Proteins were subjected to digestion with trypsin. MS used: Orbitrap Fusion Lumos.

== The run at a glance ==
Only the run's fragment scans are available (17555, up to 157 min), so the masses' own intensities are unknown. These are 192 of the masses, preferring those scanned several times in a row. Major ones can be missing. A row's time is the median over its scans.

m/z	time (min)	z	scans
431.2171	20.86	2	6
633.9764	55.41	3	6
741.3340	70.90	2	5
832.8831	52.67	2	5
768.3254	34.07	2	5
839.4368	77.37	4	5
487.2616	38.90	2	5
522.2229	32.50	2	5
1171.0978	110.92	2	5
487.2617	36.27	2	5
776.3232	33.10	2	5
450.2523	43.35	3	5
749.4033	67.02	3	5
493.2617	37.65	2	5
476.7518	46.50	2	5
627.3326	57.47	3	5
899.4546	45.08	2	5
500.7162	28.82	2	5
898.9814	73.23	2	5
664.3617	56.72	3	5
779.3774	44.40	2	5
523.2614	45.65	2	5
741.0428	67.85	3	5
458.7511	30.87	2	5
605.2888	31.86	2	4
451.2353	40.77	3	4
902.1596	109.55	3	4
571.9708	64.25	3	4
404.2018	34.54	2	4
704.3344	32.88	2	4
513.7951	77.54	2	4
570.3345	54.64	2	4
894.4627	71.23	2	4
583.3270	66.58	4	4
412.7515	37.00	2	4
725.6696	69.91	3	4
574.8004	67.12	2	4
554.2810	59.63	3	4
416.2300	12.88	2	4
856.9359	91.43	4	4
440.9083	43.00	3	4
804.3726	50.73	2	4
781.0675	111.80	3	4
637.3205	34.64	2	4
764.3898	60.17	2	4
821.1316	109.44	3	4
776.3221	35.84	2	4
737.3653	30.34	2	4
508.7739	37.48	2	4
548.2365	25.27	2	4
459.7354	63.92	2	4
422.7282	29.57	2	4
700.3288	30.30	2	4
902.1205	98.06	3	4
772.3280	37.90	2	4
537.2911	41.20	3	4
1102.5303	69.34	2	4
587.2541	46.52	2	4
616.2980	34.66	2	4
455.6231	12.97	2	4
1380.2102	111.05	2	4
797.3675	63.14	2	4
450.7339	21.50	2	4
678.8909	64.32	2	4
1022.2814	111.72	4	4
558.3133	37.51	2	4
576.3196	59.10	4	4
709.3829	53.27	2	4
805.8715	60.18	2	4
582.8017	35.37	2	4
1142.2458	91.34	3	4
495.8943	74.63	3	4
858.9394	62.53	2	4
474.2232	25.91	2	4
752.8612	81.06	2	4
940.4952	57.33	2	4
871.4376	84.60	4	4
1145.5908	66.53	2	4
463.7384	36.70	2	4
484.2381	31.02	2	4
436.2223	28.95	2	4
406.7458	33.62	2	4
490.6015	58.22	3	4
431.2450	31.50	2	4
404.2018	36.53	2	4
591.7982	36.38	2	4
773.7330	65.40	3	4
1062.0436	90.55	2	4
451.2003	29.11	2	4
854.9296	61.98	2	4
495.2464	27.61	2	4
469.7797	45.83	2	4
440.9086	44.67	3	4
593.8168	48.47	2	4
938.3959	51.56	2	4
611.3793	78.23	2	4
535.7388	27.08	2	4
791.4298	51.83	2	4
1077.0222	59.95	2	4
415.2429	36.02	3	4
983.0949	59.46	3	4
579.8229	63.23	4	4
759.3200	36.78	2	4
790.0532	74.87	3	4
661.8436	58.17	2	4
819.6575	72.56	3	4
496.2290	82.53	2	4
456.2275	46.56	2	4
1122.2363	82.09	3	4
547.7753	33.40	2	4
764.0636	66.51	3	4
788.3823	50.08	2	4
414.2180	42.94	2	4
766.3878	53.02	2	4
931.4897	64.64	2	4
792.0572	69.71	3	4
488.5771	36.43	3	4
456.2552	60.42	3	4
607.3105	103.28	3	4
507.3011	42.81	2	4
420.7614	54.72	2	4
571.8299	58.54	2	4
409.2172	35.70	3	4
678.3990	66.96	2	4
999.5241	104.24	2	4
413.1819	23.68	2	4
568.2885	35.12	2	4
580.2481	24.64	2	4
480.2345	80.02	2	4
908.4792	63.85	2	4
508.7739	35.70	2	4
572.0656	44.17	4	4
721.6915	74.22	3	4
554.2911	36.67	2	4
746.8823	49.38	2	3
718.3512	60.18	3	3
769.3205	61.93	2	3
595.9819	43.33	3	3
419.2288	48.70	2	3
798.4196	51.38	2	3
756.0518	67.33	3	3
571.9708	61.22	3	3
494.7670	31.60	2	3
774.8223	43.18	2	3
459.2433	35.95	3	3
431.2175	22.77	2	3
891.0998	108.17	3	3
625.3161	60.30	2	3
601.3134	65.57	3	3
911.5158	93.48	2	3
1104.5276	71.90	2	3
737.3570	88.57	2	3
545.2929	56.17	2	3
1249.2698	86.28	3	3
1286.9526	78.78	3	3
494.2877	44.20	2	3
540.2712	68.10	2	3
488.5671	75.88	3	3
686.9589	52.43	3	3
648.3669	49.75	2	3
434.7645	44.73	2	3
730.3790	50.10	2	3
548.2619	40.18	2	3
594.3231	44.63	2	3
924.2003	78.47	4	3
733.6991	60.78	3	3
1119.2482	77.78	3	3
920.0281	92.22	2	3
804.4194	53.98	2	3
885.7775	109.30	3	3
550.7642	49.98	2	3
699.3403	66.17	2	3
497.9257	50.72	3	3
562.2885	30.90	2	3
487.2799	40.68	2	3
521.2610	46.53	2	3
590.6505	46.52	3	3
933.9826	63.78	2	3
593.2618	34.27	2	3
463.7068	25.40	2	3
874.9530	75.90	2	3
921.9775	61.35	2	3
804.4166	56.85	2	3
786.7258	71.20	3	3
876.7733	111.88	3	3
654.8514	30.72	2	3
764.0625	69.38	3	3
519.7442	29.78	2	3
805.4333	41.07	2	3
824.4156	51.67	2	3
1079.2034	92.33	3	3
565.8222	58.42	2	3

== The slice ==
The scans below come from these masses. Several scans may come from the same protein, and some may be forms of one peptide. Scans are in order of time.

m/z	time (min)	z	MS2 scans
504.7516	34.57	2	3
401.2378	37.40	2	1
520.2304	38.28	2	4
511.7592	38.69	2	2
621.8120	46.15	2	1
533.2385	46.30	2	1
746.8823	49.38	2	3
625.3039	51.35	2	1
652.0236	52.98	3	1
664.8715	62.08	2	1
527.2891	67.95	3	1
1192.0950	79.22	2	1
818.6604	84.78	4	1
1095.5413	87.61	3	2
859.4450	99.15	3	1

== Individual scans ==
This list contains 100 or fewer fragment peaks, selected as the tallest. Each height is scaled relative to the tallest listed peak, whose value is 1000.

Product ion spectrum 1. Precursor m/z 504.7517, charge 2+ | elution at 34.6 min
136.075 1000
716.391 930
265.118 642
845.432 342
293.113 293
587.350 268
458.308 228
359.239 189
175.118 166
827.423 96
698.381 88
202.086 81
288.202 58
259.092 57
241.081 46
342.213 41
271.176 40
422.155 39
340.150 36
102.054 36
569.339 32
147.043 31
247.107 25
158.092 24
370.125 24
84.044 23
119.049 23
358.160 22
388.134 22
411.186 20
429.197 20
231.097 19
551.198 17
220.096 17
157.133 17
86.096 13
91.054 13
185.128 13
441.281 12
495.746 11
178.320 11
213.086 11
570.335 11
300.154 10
Ranking:
1. YEEEVALR [firm]
Ion assignments:
  84.04 immonium E-18
  86.10 immonium L/I
  102.05 immonium E
  136.08 immonium Y
  157.13 internal-AL-28
  158.09 y1-17
  175.12 y1
  185.13 internal-AL
  231.10 internal-EE-28
  241.08 internal-EE-18
  259.09 internal-EE
  265.12 a2
  271.18 y2-17
  288.20 y2
  293.11 b2
  300.15 internal-EVA
  340.15 internal-EEV-18
  342.21 y3-17
  358.16 internal-EEV
  359.24 y3
  370.13 internal-EEE-18
  388.13 internal-EEE
  422.16 b3
  429.20 internal-EEVA
  441.28 y4-17
  458.31 y4
  495.75 precursor-18^2
  551.20 b4
  569.34 y5-18
  587.35 y5
  698.38 y6-18
  716.39 y6
  827.42 y7-18
  845.43 y7

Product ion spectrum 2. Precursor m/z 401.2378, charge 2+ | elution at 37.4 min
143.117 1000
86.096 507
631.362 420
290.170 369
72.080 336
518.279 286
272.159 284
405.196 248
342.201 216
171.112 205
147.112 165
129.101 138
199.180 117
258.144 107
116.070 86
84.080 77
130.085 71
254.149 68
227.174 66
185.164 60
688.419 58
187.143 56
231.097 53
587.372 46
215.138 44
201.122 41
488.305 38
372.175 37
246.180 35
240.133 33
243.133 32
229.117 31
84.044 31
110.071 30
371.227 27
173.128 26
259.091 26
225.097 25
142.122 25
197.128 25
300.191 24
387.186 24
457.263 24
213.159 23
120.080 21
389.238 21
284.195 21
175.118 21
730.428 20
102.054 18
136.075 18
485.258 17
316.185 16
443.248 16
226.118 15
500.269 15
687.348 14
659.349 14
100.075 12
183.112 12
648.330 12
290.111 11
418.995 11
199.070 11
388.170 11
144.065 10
Ranking:
1. GIIEELK [speculative]
2. GILEELK [speculative]
Ion assignments (top candidate):
  84.04 immonium E-18
  84.08 immonium K-17
  86.10 immonium L/I
  102.05 immonium E
  129.10 y1-18
  130.09 y1-17
  143.12 a2
  147.11 y1
  171.11 b2
  199.18 internal-II-28
  215.14 internal-IE-28
  227.17 internal-II
  231.10 internal-EE-28
  243.13 internal-IE
  259.09 internal-EE
  284.20 b3
  316.19 y5^2
  371.23 y3-18
  372.18 internal-IEE
  389.24 y3
  485.26 internal-IIEE
  500.27 y4-18
  518.28 y4
  631.36 y5

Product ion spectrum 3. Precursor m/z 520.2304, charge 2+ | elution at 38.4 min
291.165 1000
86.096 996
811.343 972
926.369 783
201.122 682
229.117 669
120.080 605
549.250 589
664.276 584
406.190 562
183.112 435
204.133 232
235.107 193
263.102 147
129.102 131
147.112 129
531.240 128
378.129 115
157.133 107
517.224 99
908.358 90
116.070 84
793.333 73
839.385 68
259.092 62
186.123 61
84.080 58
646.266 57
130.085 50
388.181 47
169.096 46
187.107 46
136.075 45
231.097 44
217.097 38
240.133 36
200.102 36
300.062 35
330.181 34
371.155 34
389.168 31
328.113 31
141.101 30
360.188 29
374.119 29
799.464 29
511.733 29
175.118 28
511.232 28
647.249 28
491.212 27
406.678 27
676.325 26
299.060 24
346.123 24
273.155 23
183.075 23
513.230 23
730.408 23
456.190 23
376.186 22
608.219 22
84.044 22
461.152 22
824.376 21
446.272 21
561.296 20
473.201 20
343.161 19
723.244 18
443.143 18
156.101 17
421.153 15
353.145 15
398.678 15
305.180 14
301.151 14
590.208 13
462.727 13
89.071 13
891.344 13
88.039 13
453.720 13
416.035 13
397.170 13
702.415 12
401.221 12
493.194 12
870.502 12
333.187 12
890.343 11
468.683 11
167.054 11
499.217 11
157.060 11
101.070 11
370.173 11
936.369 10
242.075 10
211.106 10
Ranking:
1. LDFDDETGK [fair]
Ion assignments:
  84.04 immonium E-18
  84.08 immonium K-17
  86.10 immonium L/I
  88.04 immonium D
  120.08 immonium F
  129.10 y1-18
  130.09 y1-17
  147.11 y1
  186.12 y2-18
  187.11 y2-17
  201.12 a2
  204.13 y2
  211.11 b2-18
  229.12 b2
  231.10 internal-ET
  235.11 internal-DF-28
  263.10 internal-DF
  305.18 y3
  328.11 internal-DET-18
  346.12 internal-DET
  376.19 b3
  378.13 internal-DFD
  397.17 y7-18^2
  461.15 internal-DDET
  473.20 b4-18
  491.21 b4
  531.24 y5-18
  549.25 y5
  646.27 y6-18
  647.25 y6-17
  664.28 y6
  793.33 y7-18
  811.34 y7
  908.36 y8-18
  926.37 y8

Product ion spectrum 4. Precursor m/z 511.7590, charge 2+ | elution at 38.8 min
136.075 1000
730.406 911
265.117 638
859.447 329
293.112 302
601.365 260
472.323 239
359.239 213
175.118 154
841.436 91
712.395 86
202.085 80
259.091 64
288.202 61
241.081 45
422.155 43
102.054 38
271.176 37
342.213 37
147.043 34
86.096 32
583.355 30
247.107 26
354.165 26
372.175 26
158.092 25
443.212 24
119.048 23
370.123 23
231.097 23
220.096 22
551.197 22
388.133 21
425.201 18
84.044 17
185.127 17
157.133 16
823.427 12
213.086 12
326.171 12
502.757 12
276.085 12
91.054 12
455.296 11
Ranking: not identified

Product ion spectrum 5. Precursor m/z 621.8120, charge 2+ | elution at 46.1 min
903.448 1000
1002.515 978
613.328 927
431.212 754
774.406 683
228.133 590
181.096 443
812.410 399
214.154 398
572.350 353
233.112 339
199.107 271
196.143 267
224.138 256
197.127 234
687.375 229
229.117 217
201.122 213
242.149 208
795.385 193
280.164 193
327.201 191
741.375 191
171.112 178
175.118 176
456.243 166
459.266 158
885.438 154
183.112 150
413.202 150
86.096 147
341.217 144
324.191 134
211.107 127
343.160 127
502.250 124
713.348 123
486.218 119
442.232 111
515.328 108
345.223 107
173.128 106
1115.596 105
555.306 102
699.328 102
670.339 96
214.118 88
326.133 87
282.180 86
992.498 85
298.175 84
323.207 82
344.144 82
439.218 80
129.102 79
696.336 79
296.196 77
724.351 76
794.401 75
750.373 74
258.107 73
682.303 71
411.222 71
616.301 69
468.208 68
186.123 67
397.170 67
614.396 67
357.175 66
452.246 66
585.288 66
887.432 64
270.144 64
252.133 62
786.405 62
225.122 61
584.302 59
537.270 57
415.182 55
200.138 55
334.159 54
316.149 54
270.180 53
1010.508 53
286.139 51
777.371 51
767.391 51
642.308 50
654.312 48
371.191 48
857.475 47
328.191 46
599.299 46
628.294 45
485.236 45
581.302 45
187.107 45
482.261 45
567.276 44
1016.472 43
Ranking:
1. LNVEVDAAPTVD [firm]
Ion assignments:
  86.10 immonium L/I
  200.14 a2
  211.11 b2-17
  228.13 b2
  233.11 y2
  252.13 internal-APT-18
  258.11 internal-DAA
  270.14 internal-APT
  280.16 internal-PTV-18
  286.14 internal-VDA
  298.18 internal-PTV
  316.15 y3-18
  326.13 internal-EVD-18
  327.20 b3
  334.16 y3
  343.16 internal-NVE
  344.14 internal-EVD
  357.18 internal-VDAA
  413.20 y4-18
  415.18 internal-EVDA
  431.21 y4
  439.22 b4-17
  456.24 b4
  502.25 y5
  555.31 b5
  670.34 b6
  724.35 b7-17
  741.38 b7
  794.40 b8-18
  795.39 b8-17
  812.41 b8
  992.50 b10-18
  1010.51 b10

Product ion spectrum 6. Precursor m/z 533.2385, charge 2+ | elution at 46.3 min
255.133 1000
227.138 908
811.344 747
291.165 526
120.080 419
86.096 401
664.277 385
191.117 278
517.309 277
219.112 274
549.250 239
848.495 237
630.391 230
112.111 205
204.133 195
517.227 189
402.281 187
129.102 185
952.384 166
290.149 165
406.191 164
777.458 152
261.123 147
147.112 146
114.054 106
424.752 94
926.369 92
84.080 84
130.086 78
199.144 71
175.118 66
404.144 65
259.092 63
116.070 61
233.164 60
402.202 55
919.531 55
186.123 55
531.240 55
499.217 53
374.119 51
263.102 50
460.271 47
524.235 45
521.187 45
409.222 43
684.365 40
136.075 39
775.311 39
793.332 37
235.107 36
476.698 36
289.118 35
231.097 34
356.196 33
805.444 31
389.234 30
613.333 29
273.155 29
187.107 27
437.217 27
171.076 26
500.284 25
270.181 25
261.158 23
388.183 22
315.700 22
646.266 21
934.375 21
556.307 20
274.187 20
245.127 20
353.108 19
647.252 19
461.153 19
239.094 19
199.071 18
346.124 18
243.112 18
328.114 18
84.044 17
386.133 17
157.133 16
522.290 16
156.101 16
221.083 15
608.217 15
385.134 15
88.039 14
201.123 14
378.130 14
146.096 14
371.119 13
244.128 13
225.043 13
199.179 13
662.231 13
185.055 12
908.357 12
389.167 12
Ranking: not identified

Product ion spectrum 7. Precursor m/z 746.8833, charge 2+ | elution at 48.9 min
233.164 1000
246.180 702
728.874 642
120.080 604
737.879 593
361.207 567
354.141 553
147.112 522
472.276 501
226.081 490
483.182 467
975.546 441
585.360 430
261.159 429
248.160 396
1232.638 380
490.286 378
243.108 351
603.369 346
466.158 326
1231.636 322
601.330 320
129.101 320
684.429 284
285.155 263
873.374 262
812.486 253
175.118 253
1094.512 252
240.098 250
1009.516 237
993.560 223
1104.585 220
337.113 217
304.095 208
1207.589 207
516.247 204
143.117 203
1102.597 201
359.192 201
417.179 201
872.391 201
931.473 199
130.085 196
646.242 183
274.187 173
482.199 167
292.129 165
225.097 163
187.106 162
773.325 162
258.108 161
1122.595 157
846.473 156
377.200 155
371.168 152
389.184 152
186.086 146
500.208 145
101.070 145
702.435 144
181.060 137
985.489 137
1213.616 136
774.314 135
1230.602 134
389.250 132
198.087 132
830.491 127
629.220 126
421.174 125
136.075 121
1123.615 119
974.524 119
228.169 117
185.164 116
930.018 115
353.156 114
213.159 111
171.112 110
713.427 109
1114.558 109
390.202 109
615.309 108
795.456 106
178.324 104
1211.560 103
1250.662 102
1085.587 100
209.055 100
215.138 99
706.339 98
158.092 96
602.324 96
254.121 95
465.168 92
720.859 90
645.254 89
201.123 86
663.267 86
Ranking: not identified

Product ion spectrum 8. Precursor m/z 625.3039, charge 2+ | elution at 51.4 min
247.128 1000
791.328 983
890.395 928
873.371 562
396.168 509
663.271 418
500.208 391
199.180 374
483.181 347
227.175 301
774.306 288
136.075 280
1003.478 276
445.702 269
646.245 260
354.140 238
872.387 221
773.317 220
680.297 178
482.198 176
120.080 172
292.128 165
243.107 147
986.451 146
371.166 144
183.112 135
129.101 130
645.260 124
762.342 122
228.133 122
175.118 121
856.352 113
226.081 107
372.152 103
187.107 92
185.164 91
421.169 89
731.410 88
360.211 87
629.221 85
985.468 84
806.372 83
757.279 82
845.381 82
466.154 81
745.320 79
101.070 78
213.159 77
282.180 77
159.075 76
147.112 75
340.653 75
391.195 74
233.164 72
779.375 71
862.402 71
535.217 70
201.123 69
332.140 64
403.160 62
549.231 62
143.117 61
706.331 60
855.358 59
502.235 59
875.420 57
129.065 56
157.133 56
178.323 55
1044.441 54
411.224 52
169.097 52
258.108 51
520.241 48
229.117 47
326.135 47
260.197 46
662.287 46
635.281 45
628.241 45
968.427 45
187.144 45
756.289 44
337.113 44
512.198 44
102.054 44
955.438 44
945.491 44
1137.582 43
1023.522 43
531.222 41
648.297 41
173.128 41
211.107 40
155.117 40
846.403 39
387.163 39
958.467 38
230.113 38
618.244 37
Ranking:
1. QNQEYQVLLD [firm]
Ion assignments:
  101.07 a1
  102.05 immonium E
  136.08 immonium Y
  185.16 internal-VL-28
  199.18 internal-LL-28
  213.16 internal-VL
  226.08 b2-17
  227.18 internal-LL
  228.13 internal-QV
  229.12 y2-18
  230.11 internal-QE-28
  243.11 b2
  247.13 y2
  258.11 internal-QE
  292.13 internal-YQ
  354.14 b3-17
  360.21 y3
  371.17 b3
  372.15 internal-NQE
  391.20 internal-YQV
  403.16 internal-QEY-18
  421.17 internal-QEY
  482.20 b4-18
  483.18 b4-17
  500.21 b4
  520.24 internal-EYQV
  549.23 internal-QEYQ
  645.26 b5-18
  646.25 b5-17
  663.27 b5
  773.32 b6-18
  774.31 b6-17
  791.33 b6
  862.40 a7
  872.39 b7-18
  873.37 b7-17
  890.40 b7
  985.47 b8-18
  986.45 b8-17
  1003.48 b8

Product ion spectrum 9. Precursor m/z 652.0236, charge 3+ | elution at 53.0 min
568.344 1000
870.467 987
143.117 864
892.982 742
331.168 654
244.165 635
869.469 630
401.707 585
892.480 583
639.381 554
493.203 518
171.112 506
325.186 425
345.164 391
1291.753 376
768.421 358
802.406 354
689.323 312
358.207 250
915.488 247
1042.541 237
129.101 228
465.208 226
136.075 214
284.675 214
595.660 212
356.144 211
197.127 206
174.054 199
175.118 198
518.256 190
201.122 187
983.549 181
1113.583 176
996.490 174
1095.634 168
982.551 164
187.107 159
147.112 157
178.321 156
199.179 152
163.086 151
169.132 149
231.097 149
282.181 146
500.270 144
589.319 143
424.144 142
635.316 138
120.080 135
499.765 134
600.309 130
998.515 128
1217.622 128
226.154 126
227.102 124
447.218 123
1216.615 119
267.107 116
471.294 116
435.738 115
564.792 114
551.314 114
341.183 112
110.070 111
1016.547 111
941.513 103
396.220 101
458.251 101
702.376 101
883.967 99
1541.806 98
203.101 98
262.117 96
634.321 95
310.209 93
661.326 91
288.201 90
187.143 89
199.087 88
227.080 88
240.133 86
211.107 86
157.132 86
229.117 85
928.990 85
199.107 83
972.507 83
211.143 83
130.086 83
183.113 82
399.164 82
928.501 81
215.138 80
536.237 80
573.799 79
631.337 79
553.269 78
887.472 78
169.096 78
Ranking:
1. VAPEEHPVLLTEAPLNPK [firm]
Ion assignments:
  110.07 immonium H
  129.10 y1-18
  130.09 y1-17
  143.12 a2
  147.11 y1
  171.11 b2
  226.15 y2-18
  244.17 y2
  282.18 internal-APL
  284.68 y5^2
  310.21 internal-PVL
  325.19 internal-PLN
  341.18 y3-17
  356.14 internal-PEE
  358.21 y3
  396.22 internal-APLN
  471.29 y4
  493.20 internal-PEEH
  551.31 y5-17
  568.34 y5
  639.38 y6
  689.32 internal-PEEHPV
  768.42 y7
  869.47 y8
  883.97 y16-17^2
  892.48 y16^2
  892.98 y16^2 iso1
  972.51 b9
  982.55 y9
  983.55 y9 iso1
  1095.63 y10
  1291.75 y12

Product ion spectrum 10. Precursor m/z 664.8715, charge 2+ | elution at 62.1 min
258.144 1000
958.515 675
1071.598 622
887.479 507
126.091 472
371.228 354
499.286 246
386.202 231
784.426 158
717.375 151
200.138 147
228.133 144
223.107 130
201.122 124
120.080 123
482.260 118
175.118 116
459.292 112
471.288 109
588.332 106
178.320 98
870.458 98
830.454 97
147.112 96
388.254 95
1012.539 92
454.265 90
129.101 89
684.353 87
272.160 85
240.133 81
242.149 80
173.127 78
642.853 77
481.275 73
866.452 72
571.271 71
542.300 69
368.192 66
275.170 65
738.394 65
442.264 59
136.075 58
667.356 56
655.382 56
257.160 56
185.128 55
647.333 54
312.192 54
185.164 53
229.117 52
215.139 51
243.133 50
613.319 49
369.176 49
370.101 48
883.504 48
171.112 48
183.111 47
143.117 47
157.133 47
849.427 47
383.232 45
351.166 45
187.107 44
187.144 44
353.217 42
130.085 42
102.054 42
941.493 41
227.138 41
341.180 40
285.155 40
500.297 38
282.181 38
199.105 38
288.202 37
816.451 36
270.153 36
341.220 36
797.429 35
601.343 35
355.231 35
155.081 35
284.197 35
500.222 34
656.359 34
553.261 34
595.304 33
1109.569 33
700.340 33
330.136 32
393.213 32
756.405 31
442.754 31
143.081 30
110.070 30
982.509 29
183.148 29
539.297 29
Ranking:
1. EKIQRWLAER [good]
Ion assignments:
  102.05 a1
  175.12 y1
  240.13 b2-18
  258.14 b2
  353.22 b3-18
  371.23 b3
  471.29 a4
  481.28 b4-18
  482.26 b4-17
  499.29 b4
  655.38 b5
  656.36 precursor-17^2
  830.45 y6
  941.49 y7-17
  958.52 y7
  1071.60 y8

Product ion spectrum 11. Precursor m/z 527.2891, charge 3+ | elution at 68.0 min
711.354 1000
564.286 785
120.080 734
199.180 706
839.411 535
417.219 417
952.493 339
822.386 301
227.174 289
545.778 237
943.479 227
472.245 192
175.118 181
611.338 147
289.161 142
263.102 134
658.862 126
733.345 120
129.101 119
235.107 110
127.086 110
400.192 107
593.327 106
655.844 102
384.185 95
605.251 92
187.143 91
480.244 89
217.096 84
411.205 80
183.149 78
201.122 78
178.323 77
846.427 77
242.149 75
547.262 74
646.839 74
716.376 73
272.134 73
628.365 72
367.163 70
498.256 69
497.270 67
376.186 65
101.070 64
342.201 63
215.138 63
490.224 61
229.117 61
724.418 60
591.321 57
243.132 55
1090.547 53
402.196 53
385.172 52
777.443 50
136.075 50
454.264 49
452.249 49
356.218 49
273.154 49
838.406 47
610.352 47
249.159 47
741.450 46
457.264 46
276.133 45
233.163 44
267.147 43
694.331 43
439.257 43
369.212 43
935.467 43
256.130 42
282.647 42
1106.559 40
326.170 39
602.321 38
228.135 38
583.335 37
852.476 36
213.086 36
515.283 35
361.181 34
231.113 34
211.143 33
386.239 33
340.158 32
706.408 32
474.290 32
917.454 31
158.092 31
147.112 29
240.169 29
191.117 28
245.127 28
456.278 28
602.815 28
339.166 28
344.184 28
Ranking:
1. QMVLRIQDKAYSK [fair]
Ion assignments:
  101.07 a1
  129.10 y1-18
  136.08 immonium Y
  147.11 y1
  411.21 y7-18^2
  472.25 b4
  583.34 b10-18^2
  610.35 b5-18
  611.34 b5-17
  628.37 b5
  694.33 y6-17
  711.35 y6
  724.42 b6-17
  741.45 b6
  822.39 y7-17
  839.41 y7
  852.48 b7-17
  935.47 y8-17
  952.49 y8
Likely also present: FDLIFPIKDEADR, 3+, precursor 526.94. Ions: y1 175.12, b2 263.10, y3 361.18, y7 846.43, y8 943.48, y9 1090.55

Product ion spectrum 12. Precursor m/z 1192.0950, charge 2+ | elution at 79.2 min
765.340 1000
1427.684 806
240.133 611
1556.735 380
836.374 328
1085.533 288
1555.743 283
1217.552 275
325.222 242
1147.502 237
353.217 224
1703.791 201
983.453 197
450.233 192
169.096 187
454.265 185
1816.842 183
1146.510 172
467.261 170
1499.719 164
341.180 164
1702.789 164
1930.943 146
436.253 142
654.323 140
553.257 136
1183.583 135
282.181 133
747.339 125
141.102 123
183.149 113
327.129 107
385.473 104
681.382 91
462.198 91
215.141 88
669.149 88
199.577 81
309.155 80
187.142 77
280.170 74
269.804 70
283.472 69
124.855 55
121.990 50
Ranking: no peptide assigned

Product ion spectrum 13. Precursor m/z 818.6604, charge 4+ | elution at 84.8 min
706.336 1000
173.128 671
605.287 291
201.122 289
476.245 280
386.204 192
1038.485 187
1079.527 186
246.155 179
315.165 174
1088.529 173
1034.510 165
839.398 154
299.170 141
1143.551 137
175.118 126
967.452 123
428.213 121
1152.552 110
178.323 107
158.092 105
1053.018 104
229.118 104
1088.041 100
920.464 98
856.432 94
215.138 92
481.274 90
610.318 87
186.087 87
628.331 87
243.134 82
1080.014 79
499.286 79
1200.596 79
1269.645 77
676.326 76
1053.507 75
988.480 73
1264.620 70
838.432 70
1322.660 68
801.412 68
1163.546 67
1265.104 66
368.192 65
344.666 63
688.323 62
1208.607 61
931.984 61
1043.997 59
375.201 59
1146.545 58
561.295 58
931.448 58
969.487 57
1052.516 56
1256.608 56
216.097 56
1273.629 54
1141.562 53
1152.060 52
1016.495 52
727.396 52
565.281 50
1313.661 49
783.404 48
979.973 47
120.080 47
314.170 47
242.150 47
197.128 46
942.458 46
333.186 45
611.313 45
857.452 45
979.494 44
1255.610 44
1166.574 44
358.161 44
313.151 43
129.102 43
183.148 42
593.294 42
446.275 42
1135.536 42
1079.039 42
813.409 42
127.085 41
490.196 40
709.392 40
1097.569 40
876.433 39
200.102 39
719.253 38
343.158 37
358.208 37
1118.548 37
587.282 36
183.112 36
Ranking:
1. TVNALEIELQAQHSM[+15.9949]RNSLENTLAESEAR as its M+1 isotope [tentative]
2. TVNALEIELQAQHSM[+15.9949]RN[+0.9840]SLENTLAESEAR [speculative]
3. TVNALEIELQAQH[+15.9949]SMRNSLENTLAESEAR as its M+1 isotope [speculative]
Ion assignments (top candidate):
  158.09 y1-17
  173.13 a2
  175.12 y1
  183.11 b2-18
  201.12 b2
  246.16 y2
  299.17 internal-NAL
  314.17 internal-ALE
  315.17 b3
  358.21 a4
  368.19 b4-18
  375.20 y3
  386.20 b4
  428.21 internal-NALE
  481.27 b5-18
  499.29 b5
  610.32 b6-18
  628.33 b6
  876.43 y8
  1135.54 y20-18^2
  1256.61 y22-18^2

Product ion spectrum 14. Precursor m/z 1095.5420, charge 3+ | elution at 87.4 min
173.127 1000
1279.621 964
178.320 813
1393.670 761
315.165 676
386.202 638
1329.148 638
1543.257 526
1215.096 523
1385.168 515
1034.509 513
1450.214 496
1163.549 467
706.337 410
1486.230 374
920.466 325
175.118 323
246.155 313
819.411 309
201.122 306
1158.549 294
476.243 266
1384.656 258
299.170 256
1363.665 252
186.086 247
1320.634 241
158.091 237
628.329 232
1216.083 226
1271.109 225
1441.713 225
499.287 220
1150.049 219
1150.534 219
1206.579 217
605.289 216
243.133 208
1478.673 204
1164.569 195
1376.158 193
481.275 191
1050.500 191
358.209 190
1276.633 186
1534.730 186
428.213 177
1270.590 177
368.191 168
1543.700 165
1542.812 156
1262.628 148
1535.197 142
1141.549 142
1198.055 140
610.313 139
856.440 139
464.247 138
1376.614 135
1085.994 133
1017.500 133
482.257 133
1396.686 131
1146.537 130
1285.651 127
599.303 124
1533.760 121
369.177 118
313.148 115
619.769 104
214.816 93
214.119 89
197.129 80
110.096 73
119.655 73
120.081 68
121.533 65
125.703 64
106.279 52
Ranking:
1. TVNALEIELQAQHSM[+15.9949]RNSLENTLAESE[+14.0157]AR [speculative]
Ion assignments:
  158.09 y1-17
  173.13 a2
  175.12 y1
  186.09 internal-NA
  201.12 b2
  214.12 internal-VN
  243.13 internal-LE
  246.16 y2
  299.17 internal-NAL
  315.17 b3
  358.21 a4
  368.19 b4-18
  369.18 b4-17
  386.20 b4
  428.21 internal-NALE
  476.24 y4
  481.28 b5-18
  482.26 b5-17
  499.29 b5
  605.29 y5
  610.31 b6-18
  628.33 b6
  1320.63 y23-17^2
  1329.15 y23^2
  1384.66 y24-18^2
  1385.17 y24-17^2
  1393.67 y24^2
  1396.69 b25-17^2
  1450.21 y25^2
  1533.76 y27-18^2

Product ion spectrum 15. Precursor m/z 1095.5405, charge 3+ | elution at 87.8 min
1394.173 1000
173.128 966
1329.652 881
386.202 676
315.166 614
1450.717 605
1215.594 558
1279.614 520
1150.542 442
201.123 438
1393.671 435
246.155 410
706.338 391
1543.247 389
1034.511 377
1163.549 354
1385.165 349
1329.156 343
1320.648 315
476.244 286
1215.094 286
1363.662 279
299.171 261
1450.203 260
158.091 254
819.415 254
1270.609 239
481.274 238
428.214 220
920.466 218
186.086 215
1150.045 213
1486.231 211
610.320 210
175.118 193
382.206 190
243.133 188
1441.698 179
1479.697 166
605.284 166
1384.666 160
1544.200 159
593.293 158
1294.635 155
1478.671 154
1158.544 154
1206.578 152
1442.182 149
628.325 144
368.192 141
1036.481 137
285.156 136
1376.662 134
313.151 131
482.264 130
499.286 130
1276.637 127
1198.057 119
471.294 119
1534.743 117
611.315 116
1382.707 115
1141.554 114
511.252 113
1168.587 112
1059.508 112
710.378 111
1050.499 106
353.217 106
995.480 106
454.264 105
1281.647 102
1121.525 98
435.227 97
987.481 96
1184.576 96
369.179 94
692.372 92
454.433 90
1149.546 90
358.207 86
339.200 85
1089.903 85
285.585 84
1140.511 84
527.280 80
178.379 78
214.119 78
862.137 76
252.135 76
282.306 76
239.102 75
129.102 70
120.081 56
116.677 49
Ranking:
1. TVNALEIELQAQHSM[+15.9949]RNSLENTLAESE[+14.0157]AR [speculative]
Ion assignments:
  158.09 y1-17
  173.13 a2
  175.12 y1
  201.12 b2
  246.16 y2
  285.16 internal-VNA
  299.17 internal-NAL
  315.17 b3
  358.21 a4
  368.19 b4-18
  369.18 b4-17
  386.20 b4
  428.21 internal-NALE
  471.29 a5
  476.24 y4
  481.27 b5-18
  482.26 b5-17
  499.29 b5
  605.28 y5
  610.32 b6-18
  628.33 b6
  987.48 y9-17
  1320.65 y23-17^2
  1329.16 y23^2
  1329.65 y23^2 iso1
  1384.67 y24-18^2
  1385.17 y24-17^2
  1393.67 y24^2
  1394.17 y24^2 iso1
  1441.70 y25-17^2
  1450.20 y25^2
  1450.72 y25^2 iso1

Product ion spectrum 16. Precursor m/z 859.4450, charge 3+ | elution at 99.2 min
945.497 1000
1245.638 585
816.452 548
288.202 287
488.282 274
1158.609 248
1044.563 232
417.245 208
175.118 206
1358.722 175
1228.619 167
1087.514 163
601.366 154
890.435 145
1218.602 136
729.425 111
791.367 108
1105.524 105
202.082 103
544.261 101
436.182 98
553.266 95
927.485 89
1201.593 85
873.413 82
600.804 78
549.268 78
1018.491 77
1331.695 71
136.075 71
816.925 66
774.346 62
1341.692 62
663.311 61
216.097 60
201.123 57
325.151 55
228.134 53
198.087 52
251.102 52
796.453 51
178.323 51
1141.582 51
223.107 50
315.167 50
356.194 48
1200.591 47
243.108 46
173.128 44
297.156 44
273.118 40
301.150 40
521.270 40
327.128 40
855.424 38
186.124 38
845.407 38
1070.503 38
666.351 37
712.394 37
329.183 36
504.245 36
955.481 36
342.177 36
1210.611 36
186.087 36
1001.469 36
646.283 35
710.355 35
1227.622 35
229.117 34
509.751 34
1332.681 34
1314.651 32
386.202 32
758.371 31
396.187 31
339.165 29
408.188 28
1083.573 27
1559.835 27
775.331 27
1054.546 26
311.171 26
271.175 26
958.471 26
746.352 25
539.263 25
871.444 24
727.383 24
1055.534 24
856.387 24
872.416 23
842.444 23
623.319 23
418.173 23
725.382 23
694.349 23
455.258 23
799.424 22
Ranking:
1. LVHNNEAQQAIISALDDANKGIIE [tentative]
Ion assignments:
  271.18 y5-18^2
  544.26 b10-18^2
  553.27 b10^2
  600.80 b11-18^2
  623.32 y12^2
  666.35 b12^2
  727.38 y7-17
  1087.51 b10-18
  1105.52 b10
  1141.58 y11-17
  1158.61 y11
  1200.59 b11-18
  1201.59 b11-17
  1218.60 b11
  1227.62 y12-18
  1228.62 y12-17
  1245.64 y12
  1314.65 b12-17
  1331.70 b12
  1341.69 y13-17
  1358.72 y13

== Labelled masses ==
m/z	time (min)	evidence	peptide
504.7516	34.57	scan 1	YEEEVALR
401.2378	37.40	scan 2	GIIEELK (only a guess)
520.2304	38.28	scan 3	LDFDDETGK (uncertain)
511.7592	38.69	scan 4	unknown
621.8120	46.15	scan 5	LNVEVDAAPTVD
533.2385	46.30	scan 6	unknown
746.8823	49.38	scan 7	unknown
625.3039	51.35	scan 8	QNQEYQVLLD
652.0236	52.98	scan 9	VAPEEHPVLLTEAPLNPK
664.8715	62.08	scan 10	EKIQRWLAER
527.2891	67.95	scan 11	QMVLRIQDKAYSK (uncertain)
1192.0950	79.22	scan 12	unknown
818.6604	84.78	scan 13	TVNALEIELQAQHSM[+15.9949]RNSLENTLAESEAR as its M+1 isotope (uncertain)
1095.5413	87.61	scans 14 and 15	TVNALEIELQAQHSM[+15.9949]RNSLENTLAESE[+14.0157]AR (only a guess)
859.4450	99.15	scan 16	LVHNNEAQQAIISALDDANKGIIE (only a guess)